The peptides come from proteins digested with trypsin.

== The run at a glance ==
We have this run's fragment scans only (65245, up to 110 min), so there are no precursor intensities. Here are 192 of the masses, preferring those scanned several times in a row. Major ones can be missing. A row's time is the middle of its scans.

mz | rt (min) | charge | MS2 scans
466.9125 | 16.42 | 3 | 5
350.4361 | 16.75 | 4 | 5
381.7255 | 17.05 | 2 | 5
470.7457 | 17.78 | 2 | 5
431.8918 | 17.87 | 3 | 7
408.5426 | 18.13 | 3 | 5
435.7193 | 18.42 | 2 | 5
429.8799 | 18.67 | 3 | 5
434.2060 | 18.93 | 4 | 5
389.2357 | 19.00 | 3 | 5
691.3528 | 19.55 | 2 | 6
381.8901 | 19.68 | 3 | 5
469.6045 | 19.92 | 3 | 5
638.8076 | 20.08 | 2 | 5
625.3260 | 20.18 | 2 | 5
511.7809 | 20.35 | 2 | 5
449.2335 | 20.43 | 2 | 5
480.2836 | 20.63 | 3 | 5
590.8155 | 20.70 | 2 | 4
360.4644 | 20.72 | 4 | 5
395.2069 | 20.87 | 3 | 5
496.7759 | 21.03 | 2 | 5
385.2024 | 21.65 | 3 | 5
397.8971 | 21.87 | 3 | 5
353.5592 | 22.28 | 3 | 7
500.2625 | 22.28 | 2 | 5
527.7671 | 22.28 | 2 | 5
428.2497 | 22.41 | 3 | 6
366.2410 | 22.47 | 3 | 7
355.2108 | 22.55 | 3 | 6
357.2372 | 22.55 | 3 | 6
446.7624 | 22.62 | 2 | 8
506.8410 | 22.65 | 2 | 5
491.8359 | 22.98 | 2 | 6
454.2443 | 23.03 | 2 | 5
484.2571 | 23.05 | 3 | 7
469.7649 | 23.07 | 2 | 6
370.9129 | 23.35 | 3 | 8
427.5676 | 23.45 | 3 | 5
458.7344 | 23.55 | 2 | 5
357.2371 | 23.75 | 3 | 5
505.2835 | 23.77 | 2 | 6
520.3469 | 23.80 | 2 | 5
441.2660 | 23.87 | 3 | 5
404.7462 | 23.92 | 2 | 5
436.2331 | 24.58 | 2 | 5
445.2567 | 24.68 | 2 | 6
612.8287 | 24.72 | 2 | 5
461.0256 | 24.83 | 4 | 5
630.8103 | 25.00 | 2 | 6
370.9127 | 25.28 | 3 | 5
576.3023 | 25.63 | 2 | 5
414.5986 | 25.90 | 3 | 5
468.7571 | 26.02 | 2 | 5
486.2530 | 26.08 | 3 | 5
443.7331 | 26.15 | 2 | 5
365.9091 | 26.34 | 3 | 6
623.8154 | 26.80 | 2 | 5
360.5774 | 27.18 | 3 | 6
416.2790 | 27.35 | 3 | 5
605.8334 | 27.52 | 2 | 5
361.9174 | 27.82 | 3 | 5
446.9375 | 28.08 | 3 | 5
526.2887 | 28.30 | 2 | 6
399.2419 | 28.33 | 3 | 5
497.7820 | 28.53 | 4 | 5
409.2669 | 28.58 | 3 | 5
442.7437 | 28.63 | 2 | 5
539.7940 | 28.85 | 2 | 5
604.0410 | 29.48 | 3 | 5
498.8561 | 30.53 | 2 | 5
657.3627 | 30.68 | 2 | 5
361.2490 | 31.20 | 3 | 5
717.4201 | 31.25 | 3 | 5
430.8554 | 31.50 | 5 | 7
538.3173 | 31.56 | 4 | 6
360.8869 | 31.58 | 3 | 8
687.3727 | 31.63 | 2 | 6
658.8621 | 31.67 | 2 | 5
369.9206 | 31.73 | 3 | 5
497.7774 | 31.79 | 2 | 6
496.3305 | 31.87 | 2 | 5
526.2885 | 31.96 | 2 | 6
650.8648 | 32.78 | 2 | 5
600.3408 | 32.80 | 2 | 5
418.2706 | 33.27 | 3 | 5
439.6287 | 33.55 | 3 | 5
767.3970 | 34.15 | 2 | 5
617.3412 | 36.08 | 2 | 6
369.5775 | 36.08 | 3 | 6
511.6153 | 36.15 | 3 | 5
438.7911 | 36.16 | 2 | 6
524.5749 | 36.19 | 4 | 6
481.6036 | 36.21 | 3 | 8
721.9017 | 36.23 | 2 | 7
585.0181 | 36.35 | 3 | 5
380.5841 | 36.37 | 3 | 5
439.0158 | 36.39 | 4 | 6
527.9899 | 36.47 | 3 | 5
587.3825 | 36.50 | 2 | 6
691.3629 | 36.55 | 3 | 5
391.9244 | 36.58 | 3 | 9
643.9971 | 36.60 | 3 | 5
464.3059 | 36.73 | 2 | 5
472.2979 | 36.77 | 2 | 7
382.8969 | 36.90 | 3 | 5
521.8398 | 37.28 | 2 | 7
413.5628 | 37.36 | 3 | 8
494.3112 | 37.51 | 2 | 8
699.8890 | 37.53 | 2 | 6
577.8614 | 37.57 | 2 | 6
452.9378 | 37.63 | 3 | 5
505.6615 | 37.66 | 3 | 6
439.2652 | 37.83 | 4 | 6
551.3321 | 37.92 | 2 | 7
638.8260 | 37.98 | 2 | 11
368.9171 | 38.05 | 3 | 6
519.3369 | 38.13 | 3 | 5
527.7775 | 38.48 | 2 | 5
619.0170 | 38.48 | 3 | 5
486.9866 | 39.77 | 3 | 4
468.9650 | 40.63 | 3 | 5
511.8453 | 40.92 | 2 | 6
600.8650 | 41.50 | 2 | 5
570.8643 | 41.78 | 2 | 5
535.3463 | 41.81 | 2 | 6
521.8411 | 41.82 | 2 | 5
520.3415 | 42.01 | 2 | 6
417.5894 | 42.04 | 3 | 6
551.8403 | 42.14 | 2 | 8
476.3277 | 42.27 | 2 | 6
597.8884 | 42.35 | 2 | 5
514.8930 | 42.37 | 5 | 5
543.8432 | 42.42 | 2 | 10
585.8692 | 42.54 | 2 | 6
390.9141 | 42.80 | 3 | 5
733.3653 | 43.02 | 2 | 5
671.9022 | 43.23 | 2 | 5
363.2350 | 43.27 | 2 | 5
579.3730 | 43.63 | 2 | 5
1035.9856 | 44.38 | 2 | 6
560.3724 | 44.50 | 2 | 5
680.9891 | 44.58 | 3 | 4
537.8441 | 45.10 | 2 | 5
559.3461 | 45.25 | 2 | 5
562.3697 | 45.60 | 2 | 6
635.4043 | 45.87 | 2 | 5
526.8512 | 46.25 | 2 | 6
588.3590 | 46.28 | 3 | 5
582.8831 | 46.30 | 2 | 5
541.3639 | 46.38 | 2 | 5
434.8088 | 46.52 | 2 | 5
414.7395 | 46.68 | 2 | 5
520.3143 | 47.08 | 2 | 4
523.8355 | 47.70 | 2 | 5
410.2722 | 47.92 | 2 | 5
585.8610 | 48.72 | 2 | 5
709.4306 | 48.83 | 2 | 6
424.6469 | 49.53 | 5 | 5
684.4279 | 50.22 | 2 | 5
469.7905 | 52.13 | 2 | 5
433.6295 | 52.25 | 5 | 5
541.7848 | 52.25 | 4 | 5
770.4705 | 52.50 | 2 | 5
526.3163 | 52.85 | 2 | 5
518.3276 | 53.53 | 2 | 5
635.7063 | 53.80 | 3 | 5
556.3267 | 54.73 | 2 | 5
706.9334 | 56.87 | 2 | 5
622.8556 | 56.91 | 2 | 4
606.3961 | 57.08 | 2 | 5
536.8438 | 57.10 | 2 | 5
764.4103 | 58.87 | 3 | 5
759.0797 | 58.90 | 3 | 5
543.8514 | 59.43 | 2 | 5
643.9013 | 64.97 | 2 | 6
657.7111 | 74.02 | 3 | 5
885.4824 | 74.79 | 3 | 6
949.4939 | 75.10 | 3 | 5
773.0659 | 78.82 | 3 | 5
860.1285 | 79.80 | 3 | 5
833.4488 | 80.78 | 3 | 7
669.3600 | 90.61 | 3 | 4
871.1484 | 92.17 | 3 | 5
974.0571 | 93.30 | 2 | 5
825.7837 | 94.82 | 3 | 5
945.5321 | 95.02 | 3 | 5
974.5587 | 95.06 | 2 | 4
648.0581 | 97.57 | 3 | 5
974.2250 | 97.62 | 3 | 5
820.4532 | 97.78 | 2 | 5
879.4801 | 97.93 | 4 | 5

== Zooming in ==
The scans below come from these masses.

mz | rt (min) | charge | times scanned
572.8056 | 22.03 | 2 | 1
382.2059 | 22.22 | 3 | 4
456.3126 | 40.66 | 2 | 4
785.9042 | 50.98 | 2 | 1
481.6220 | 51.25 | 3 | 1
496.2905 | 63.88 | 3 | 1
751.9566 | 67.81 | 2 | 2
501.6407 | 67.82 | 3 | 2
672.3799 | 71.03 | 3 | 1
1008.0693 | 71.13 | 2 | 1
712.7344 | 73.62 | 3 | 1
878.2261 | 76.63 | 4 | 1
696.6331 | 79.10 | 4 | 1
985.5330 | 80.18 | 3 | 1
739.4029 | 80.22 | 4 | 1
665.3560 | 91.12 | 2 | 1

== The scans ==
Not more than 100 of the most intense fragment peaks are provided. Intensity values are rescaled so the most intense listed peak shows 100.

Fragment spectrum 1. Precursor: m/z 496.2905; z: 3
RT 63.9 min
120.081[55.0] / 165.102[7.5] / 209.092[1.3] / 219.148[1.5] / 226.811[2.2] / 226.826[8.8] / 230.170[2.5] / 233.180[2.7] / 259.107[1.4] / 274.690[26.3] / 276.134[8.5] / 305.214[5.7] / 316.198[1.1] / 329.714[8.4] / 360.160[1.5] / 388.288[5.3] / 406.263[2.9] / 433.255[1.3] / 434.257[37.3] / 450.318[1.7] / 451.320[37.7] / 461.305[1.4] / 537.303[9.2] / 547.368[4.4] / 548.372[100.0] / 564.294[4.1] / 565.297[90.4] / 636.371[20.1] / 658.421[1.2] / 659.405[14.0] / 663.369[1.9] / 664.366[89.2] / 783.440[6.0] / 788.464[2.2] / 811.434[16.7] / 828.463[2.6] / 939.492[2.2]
Ranked matches:
  [TMTpro]-EMVFQPK[TMTpro] | 99%
Annotated peaks:
120.081 immonium F
274.690 y2^2+
276.134 int(FQ)
305.214 intact tag
406.263 a1
434.257 b1
451.320 y1
537.303 a2
548.372 y2
565.297 b2
636.371 a3
658.421 y3-H2O
659.405 y3-NH3
664.366 b3
783.440 a4
811.434 b4
939.492 b5

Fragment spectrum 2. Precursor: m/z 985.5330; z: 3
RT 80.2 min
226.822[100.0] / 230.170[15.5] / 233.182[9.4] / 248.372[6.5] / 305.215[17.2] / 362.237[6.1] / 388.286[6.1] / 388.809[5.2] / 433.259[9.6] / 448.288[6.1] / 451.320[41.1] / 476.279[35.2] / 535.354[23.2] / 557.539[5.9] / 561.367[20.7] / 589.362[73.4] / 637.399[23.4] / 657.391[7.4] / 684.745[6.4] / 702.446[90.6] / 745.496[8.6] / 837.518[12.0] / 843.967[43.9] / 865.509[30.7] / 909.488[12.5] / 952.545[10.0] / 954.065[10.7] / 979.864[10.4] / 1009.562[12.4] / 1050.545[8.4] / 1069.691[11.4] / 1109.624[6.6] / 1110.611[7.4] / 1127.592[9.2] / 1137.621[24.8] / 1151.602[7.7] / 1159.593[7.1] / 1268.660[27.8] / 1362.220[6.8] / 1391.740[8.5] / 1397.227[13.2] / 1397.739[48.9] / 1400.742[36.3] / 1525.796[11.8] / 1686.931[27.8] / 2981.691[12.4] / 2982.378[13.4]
Ranked matches:
  [TMTpro]-GNIIYSGQMPFEEDK[TMTpro]WK[TMTpro] | 99%
Annotated peaks:
305.215 intact tag
362.237 b1
448.288 a2
451.320 y1
476.279 b2
535.354 y3^2+
561.367 a3
589.362 b3
637.399 y2
657.391 y5^2+
702.446 b4
837.518 a5
843.967 y8^2+
865.509 b5
909.488 y9^2+
952.545 b6
979.864 p-NH3^3+
1009.562 b7
1050.545 int(PFEEDK[TMTpro])
1069.691 y3
1109.624 a8
1137.621 b8
1159.593 b15^2+
1268.660 b9
1686.931 y8

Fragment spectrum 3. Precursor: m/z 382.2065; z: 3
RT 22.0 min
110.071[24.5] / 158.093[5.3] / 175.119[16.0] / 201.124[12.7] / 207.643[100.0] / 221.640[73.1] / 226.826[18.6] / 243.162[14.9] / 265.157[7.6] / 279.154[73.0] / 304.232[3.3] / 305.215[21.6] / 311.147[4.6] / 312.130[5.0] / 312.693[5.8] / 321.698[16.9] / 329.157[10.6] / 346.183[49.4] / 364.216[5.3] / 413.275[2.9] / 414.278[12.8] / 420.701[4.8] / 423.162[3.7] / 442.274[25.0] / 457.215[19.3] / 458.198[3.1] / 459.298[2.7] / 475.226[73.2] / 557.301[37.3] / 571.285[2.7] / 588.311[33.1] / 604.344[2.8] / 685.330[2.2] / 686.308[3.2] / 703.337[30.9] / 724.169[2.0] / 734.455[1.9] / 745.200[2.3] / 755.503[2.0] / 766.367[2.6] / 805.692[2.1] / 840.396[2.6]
Ranked matches:
  [TMTpro]-HDIEGNR | 99%
Annotated peaks:
110.071 immonium H
158.093 y1-NH3
175.119 y1
221.640 b1^2+
279.154 b2^2+
305.215 intact tag
329.157 y3-NH3
346.183 y3
414.278 a1
442.274 b1
457.215 y4-H2O
458.198 y4-NH3
475.226 y4
557.301 b2
571.285 y5-NH3
588.311 y5
685.330 y6-H2O
686.308 y6-NH3
703.337 y6

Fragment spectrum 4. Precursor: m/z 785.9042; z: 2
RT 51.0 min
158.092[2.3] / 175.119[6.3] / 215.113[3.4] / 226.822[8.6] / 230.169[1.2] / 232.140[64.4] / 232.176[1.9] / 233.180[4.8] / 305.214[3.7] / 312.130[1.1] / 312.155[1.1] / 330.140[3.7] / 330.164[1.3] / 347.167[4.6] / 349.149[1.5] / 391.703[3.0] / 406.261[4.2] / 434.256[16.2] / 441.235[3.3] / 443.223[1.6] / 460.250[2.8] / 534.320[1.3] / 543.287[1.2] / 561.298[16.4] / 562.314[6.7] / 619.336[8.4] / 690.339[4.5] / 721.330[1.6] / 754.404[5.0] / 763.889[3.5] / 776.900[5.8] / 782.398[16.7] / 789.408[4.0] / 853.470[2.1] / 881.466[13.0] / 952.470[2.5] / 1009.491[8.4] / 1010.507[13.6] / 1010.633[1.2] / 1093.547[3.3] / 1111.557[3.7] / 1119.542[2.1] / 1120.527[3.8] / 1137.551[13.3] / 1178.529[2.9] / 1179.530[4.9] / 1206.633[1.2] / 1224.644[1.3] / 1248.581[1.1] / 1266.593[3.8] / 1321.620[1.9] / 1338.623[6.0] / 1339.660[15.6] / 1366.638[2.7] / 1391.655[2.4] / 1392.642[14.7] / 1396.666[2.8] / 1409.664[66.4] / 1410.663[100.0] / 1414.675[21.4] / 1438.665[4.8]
Ranked matches:
  [TMTpro]-EQGYVETLDGR | 99%
Annotated peaks:
158.092 y1-NH3
175.119 y1
215.113 y2-NH3
232.140 y2
305.214 intact tag
312.155 int(VET-H2O)
330.140 y3-NH3
330.164 int(VET)
347.167 y3
349.149 int(QGY)
406.261 a1
434.256 b1
443.223 y4-NH3
460.250 y4
534.320 a2
543.287 y5-H2O
561.298 y5
562.314 b2
619.336 b3
690.339 y6
754.404 a4
776.900 p-H2O^2+
782.398 b4
789.408 y7
853.470 a5
881.466 b5
952.470 y8
1009.491 y9
1010.507 b6
1093.547 b7-H2O
1111.557 b7
1119.542 y10-H2O
1120.527 y10-NH3
1137.551 y10
1206.633 b8-H2O
1224.644 b8
1339.660 b9

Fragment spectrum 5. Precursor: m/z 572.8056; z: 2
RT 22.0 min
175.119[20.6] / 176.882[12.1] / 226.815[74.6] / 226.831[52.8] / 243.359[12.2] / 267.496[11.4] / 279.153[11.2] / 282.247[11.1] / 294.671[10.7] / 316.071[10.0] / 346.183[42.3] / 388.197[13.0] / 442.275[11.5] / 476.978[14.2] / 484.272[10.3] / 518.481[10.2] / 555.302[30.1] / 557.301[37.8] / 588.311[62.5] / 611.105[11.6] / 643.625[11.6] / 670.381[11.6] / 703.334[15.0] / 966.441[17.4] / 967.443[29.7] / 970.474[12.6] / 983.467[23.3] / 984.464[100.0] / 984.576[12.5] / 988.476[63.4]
Same neutral mass as scan 3, at another charge and at about the same time. The peaks in common include that scan's b1, b2, y1, y3, y5 and y6.
Ranked matches:
  [TMTpro]-HDIEGNR | 98%
Annotated peaks:
175.119 y1
346.183 y3
442.275 b1
557.301 b2
588.311 y5
670.381 b3
703.334 y6

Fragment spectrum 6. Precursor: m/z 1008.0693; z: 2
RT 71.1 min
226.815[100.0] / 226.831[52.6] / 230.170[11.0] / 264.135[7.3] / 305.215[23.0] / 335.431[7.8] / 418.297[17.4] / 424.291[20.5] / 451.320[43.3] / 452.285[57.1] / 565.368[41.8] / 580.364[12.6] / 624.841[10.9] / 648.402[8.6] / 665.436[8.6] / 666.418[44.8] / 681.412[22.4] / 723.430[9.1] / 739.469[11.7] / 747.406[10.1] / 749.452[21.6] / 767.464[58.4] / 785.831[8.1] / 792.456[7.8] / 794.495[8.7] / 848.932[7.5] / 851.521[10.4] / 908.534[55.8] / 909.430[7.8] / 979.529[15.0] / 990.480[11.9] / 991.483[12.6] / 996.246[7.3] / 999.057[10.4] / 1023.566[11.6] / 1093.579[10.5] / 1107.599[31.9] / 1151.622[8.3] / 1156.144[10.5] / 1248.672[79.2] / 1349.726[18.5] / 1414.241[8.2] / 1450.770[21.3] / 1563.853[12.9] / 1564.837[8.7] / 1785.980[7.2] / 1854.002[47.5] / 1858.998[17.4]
Ranked matches:
  [TMTpro]-FLTTPQDGGLTEK[TMTpro] | 99%
Annotated peaks:
305.215 intact tag
424.291 a1
451.320 y1
452.285 b1
565.368 b2
580.364 y2
624.841 y9^2+
648.402 b3-H2O
666.418 b3
681.412 y3
739.469 a4
749.452 b4-H2O
767.464 b4
794.495 y4
851.521 y5
908.534 y6
999.057 p-H2O^2+
1023.566 y7
1107.599 b7
1151.622 y8
1248.672 y9
1349.726 y10
1450.770 y11
1563.853 y12
1564.837 b12

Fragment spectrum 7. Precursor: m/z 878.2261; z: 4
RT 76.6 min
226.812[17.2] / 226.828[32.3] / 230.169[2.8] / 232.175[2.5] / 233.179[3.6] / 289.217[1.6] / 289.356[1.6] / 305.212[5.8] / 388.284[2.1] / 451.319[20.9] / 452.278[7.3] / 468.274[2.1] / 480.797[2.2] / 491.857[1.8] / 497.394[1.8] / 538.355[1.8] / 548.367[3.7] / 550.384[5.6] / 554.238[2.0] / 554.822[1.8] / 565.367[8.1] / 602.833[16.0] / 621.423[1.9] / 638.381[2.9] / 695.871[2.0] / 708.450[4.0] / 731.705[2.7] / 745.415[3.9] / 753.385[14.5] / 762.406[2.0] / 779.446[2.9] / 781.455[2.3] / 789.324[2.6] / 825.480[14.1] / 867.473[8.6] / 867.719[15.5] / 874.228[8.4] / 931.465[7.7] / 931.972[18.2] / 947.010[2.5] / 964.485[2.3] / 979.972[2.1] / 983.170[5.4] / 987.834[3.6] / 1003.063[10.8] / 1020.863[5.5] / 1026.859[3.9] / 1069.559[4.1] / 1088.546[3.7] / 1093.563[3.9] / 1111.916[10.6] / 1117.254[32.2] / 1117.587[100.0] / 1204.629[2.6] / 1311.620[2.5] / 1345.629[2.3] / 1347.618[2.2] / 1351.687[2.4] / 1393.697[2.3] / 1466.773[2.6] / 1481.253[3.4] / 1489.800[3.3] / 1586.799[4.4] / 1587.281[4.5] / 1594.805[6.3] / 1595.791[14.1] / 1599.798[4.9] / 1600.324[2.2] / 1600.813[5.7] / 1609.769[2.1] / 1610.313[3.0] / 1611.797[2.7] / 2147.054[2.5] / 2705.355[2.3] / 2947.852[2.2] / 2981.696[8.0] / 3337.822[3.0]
Ranked matches:
  [TMTpro]-FLPAAREDWDLQDSSRPTPLTTSAVK[TMTpro] | 90%
Annotated peaks:
305.212 intact tag
451.319 y1
452.278 b1
480.797 b6^2+
550.384 y2
565.367 b2
602.833 b8^2+
621.423 y3
695.871 b9^2+
708.450 y4
753.385 b10^2+
781.455 y12^2+
931.465 b13^2+
1003.063 y16^2+
1600.813 b11-H2O

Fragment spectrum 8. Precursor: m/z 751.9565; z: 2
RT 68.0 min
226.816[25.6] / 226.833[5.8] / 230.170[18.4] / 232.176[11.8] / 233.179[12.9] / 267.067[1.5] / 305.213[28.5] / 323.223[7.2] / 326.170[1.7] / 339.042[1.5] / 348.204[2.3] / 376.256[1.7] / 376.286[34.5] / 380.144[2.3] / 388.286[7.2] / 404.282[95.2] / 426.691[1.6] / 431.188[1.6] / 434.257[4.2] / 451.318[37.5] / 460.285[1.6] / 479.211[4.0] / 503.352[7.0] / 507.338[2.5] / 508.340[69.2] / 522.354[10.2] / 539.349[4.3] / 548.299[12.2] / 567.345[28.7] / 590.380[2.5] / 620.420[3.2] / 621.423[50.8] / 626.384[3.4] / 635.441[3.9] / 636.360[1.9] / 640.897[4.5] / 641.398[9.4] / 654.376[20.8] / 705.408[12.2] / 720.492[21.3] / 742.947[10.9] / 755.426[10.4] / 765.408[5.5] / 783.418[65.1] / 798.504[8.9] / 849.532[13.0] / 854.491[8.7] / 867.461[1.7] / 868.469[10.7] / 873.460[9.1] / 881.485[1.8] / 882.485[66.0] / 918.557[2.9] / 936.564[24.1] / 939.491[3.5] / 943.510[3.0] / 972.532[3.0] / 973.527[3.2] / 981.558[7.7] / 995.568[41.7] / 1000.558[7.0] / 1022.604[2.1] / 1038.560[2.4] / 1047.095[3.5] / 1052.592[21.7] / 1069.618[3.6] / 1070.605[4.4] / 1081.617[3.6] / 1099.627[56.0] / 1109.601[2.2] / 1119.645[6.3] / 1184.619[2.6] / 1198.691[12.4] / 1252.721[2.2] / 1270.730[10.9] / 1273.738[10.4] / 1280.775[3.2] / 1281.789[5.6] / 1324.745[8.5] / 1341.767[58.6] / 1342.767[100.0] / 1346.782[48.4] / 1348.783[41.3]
Ranked matches:
  [TMTpro]-VYSEVLGK[TMTpro] | 99%
Annotated peaks:
305.213 intact tag
376.286 a1
380.144 int(YSE)
404.282 b1
451.318 y1
479.211 int(YSEV)
508.340 y2
539.349 a2
567.345 b2
621.423 y3
626.384 a3
636.360 b3-H2O
654.376 b3
720.492 y4
742.947 p-H2O^2+
755.426 a4
765.408 b4-H2O
783.418 b4
849.532 y5
854.491 a5
882.485 b5
918.557 y6-H2O
936.564 y6
995.568 b6
1052.592 b7
1081.617 y7-H2O
1099.627 y7
Likely co-fragmented peptide: [TMTpro]-VVSDYLAK[TMTpro], charge 2, m/z 751.96; its peaks: b2 503.352, y2 522.354, b3 590.380, y3 635.441, b4 705.408, y4 798.504, b5 868.469, b6 981.558, y6 1000.558

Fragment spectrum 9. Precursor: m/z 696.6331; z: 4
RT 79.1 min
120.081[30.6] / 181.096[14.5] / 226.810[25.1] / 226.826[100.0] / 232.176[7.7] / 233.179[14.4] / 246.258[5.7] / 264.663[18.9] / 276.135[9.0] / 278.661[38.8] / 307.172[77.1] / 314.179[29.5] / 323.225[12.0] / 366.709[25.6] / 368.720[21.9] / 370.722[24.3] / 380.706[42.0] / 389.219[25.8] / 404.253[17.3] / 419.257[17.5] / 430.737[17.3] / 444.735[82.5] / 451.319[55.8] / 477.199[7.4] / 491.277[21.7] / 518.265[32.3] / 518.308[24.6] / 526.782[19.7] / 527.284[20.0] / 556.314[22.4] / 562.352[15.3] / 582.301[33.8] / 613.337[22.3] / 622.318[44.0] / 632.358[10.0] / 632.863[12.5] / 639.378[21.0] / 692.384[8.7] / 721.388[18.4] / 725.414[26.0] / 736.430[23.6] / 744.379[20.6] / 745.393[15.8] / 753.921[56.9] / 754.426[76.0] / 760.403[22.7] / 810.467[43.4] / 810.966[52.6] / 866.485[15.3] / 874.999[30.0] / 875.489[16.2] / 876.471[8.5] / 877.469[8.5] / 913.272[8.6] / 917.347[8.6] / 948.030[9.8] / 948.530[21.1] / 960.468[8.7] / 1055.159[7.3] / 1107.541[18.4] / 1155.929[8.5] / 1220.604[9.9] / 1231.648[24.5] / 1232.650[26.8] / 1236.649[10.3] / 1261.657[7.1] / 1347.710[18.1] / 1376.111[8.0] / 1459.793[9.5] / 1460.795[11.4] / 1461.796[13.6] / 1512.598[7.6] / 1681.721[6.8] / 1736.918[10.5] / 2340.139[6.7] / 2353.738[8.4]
Ranked matches:
  [TMTpro]-NHGFQFQLGSVIDIDREAK[TMTpro] selected as M+1 | 99%
Annotated peaks:
120.081 immonium F
278.661 b2^2+
307.172 b3^2+
380.706 b4^2+
389.219 int(FQL)
404.253 y4^2+
419.257 b1
444.735 b5^2+
451.319 y1
518.265 b6^2+
518.308 y6^2+
556.314 b2
582.301 b7^2+
613.337 b3
632.358 y8^2+
632.863 y8^2+ isotope
725.414 y10^2+
753.921 y11^2+
754.426 y11^2+ isotope
760.403 b4
810.467 y12^2+
810.966 y12^2+ isotope
948.030 y14^2+
948.530 y14^2+ isotope

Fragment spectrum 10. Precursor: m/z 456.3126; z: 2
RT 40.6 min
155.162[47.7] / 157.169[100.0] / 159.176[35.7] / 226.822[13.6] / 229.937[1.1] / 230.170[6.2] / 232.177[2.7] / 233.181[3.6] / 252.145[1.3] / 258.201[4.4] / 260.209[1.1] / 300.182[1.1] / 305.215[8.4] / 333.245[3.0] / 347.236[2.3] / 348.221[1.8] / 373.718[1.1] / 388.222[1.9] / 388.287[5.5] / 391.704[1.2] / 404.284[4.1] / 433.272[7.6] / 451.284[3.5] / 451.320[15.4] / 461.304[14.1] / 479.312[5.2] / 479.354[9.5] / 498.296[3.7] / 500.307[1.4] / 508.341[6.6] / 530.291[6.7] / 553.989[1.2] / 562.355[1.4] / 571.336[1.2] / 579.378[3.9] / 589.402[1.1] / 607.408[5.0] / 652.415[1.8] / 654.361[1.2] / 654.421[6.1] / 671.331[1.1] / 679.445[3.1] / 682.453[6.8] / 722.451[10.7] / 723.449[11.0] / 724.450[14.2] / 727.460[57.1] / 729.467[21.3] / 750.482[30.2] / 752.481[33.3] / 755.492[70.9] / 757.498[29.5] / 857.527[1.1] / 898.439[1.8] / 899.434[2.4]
Ranked matches: no confident match

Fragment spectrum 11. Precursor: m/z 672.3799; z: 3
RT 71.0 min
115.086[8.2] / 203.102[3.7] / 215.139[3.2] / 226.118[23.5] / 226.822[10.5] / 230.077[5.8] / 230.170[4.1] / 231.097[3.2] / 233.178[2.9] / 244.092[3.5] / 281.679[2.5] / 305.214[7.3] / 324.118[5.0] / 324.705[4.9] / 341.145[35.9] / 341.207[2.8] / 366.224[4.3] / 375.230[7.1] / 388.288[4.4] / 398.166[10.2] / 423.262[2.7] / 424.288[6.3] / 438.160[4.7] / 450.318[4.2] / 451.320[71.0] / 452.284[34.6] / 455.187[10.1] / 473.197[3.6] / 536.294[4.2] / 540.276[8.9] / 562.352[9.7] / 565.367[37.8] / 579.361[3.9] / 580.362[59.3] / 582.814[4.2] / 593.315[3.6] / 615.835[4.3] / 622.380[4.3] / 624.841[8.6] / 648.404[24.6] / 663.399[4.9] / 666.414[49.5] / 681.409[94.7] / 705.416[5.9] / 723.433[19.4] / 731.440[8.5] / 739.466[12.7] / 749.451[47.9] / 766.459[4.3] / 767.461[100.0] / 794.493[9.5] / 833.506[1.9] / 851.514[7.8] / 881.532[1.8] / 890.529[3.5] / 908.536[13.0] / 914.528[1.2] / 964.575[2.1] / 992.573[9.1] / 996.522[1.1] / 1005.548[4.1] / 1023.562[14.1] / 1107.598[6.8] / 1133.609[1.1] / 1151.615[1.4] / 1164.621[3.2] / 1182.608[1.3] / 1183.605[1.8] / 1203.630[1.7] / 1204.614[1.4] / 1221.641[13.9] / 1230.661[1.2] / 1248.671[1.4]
Same neutral mass as scan 6, at another charge and at about the same time. Shared peaks include that scan's y3, y4, y5, y6, y7, y8, y9 and y9^2+.
Ranked matches:
  [TMTpro]-FLTTPQDGGLTEK[TMTpro] | 99%
Annotated peaks:
203.102 int(TT)
215.139 int(LT)
226.118 int(PQ)
230.077 int(DGG)
231.097 int(TE)
244.092 int(QD)
281.679 y2-H2O^2+
305.214 intact tag
341.145 int(PQD)
341.207 y3^2+
398.166 int(PQDG)
424.288 a1
451.320 y1
452.284 b1
455.187 int(PQDGG)
562.352 y2-H2O
565.367 b2
580.362 y2
615.835 y9-H2O^2+
624.841 y9^2+
648.404 b3-H2O
663.399 y3-H2O
666.414 b3
681.409 y3
739.466 a4
749.451 b4-H2O
767.461 b4
794.493 y4
833.506 y5-H2O
851.514 y5
890.529 y6-H2O
908.536 y6
964.575 a6
992.573 b6
1005.548 y7-H2O
1023.562 y7
1107.598 b7
1133.609 y8-H2O
1151.615 y8
1164.621 b8
1203.630 b9-H2O
1204.614 b9-NH3
1221.641 b9
1230.661 y9-H2O
1248.671 y9

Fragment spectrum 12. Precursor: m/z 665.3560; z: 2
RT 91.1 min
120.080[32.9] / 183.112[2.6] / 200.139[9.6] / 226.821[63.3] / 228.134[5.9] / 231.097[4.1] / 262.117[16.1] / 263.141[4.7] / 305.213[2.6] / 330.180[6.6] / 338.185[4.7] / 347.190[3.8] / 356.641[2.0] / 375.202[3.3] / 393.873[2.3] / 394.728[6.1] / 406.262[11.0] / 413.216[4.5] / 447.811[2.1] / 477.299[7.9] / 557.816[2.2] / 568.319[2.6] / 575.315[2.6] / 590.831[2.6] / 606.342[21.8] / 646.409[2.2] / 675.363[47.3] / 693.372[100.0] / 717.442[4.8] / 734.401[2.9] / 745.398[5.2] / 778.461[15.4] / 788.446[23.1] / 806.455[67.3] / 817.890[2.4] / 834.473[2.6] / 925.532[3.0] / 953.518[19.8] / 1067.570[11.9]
Ranked matches:
  [TMTpro]-TAESIFNLM | 99%
Annotated peaks:
120.080 immonium F
200.139 int(NL-CO)
228.134 int(NL)
262.117 int(FN)
263.141 y2
305.213 intact tag
375.202 int(IFN)
406.262 b1
477.299 b2
606.342 b3
675.363 b4-H2O
693.372 b4
778.461 a5
788.446 b5-H2O
806.455 b5
925.532 a6
953.518 b6
1067.570 b7

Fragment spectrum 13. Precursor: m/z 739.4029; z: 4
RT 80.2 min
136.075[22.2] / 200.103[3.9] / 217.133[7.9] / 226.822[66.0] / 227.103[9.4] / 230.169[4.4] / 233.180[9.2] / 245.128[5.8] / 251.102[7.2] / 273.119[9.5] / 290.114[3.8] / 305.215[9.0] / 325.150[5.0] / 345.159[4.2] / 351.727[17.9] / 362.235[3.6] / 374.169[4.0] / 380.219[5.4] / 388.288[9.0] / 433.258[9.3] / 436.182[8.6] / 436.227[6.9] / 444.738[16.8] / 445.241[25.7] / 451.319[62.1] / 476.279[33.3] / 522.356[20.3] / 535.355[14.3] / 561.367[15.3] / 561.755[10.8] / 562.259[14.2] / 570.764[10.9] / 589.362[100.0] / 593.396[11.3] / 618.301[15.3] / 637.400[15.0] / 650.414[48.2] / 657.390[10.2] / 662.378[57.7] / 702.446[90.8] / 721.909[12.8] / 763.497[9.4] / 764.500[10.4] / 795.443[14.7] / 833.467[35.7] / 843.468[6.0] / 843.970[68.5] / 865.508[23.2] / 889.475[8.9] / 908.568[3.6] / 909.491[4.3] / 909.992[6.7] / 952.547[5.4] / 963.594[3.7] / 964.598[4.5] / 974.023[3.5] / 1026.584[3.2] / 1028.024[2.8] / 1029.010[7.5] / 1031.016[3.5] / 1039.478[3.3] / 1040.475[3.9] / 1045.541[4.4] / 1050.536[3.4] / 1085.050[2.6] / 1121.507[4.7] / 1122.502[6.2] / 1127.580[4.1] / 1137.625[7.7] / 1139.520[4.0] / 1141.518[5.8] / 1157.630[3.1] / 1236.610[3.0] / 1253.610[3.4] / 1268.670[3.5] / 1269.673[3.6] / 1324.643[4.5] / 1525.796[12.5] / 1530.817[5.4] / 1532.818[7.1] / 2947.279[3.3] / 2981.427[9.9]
Same neutral mass as scan 2, in a different charge state and at about the same time. Recurring here: scan 2's b8, b9, y1, y2, y3^2+, y5^2+, y8^2+ and y9^2+.
Ranked matches:
  [TMTpro]-GNIIYSGQMPFEEDK[TMTpro]WK[TMTpro] | 99%
Annotated peaks:
136.075 immonium Y
217.133 int(PF-CO)
245.128 int(PF)
251.102 int(YS)
273.119 int(SGQ)
305.215 intact tag
362.235 b1
374.169 int(PFE)
436.182 int(YSGQ)
451.319 y1
476.279 b2
535.355 y3^2+
561.367 a3
589.362 b3
637.400 y2
657.390 y5^2+
702.446 b4
721.909 y6^2+
795.443 y7^2+
843.970 y8^2+
865.508 b5
909.491 y9^2+
909.992 y9^2+ isotope
952.547 b6
1045.541 y12^2+
1050.536 int(PFEEDK[TMTpro])
1137.625 b8
1268.670 b9
1269.673 b9 isotope

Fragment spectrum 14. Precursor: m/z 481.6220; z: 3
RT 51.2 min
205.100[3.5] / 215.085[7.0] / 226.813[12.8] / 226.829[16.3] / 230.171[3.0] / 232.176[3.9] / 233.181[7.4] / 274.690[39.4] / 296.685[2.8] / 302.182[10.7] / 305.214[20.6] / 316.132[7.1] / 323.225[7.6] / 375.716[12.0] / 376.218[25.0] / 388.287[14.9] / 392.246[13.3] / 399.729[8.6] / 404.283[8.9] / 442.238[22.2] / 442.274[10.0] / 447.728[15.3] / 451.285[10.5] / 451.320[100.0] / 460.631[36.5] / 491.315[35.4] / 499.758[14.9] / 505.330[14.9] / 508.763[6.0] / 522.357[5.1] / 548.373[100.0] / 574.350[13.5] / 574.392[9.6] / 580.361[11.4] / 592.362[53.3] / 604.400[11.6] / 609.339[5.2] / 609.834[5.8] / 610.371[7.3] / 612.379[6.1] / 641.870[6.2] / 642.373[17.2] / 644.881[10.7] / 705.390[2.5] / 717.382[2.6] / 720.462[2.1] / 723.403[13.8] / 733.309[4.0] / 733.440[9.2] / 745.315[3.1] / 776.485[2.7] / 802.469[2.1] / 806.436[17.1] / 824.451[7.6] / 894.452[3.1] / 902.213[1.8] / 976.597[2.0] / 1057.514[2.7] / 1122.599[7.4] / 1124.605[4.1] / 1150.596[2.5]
Ranked matches:
  [TMTpro]-SVTMTAPK[TMTpro] | 99%
Annotated peaks:
274.690 y2^2+
305.214 intact tag
392.246 b1
451.320 y1
491.315 b2
548.373 y2
574.350 b3-H2O
592.362 b3
705.390 b4-H2O
720.462 y4
723.403 b4
806.436 b5-H2O
824.451 b5

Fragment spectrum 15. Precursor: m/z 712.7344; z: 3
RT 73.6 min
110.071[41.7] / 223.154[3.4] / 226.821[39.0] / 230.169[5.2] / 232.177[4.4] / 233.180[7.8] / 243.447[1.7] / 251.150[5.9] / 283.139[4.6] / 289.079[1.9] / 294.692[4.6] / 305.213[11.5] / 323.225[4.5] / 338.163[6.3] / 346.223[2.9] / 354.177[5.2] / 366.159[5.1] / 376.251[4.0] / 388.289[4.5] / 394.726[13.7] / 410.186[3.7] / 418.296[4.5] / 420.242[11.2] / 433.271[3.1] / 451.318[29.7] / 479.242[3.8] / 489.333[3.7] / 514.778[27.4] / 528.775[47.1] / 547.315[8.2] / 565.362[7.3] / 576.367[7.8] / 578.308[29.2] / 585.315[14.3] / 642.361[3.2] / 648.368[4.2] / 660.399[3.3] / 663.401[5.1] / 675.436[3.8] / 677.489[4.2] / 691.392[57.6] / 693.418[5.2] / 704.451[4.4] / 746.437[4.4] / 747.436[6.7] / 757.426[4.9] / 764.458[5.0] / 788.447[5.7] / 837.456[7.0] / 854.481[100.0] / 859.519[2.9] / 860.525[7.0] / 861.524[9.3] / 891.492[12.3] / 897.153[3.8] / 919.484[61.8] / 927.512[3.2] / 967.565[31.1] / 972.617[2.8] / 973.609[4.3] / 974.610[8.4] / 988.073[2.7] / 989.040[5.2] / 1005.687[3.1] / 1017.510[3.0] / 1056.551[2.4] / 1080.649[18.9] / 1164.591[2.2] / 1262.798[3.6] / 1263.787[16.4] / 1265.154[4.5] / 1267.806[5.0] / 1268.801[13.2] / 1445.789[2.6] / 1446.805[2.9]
Ranked matches:
  [TMTpro]-SGEIPMHLLPGQAVNLR | 99%
Annotated peaks:
110.071 immonium H
223.154 int(HL-CO)
251.150 int(HL)
283.139 int(PGQ)
305.213 intact tag
354.177 int(PGQA)
366.159 int(PMH)
479.242 int(IPMH)
528.775 b7^2+
578.308 b3
585.315 b8^2+
663.401 a4
691.392 b4
757.426 y7
788.447 b5
837.456 y8-NH3
854.481 y8
891.492 a6
919.484 b6
967.565 y9
1056.551 b7
1080.649 y10
1445.789 y13
1446.805 y13 isotope

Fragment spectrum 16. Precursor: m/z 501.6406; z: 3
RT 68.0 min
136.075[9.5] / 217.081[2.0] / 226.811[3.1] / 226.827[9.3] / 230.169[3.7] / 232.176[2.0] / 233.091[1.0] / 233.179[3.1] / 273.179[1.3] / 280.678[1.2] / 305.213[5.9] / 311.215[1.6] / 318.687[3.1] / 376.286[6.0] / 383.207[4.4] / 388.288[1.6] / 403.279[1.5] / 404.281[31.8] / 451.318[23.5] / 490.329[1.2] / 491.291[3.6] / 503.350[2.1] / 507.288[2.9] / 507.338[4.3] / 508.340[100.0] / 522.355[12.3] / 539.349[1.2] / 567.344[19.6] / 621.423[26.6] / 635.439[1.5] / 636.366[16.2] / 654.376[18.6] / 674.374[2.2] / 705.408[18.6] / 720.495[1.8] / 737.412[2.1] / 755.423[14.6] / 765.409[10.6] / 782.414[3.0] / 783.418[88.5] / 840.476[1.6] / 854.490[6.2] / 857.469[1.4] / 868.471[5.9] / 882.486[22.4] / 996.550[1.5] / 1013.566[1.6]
Same neutral mass as scan 8, in a different charge state and at about the same time. Recurring here: that scan's b2, b3, b4, b5, y1, y2, y3 and y4.
Ranked matches:
  [TMTpro]-VYSEVLGK[TMTpro] | 99%
Annotated peaks:
136.075 immonium Y
217.081 int(SE)
305.213 intact tag
311.215 y3^2+
376.286 a1
404.281 b1
451.318 y1
490.329 y2-H2O
508.340 y2
539.349 a2
567.344 b2
621.423 y3
636.366 b3-H2O
654.376 b3
720.495 y4
755.423 a4
765.409 b4-H2O
783.418 b4
854.490 a5
882.486 b5

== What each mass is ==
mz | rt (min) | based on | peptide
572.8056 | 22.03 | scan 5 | [TMTpro]-HDIEGNR
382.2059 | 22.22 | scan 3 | [TMTpro]-HDIEGNR
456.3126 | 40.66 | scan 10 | unassigned
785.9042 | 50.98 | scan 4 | [TMTpro]-EQGYVETLDGR
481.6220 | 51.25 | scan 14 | [TMTpro]-SVTMTAPK[TMTpro]
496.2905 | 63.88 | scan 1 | [TMTpro]-EMVFQPK[TMTpro]
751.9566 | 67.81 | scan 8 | [TMTpro]-VYSEVLGK[TMTpro]
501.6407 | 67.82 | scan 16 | [TMTpro]-VYSEVLGK[TMTpro]
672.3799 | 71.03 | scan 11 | [TMTpro]-FLTTPQDGGLTEK[TMTpro]
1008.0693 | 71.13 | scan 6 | [TMTpro]-FLTTPQDGGLTEK[TMTpro]
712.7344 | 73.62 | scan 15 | [TMTpro]-SGEIPMHLLPGQAVNLR
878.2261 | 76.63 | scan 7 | [TMTpro]-FLPAAREDWDLQDSSRPTPLTTSAVK[TMTpro]
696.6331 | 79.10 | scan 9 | [TMTpro]-NHGFQFQLGSVIDIDREAK[TMTpro] selected as M+1
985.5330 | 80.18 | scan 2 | [TMTpro]-GNIIYSGQMPFEEDK[TMTpro]WK[TMTpro]
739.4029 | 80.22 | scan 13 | [TMTpro]-GNIIYSGQMPFEEDK[TMTpro]WK[TMTpro]
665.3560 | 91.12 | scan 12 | [TMTpro]-TAESIFNLM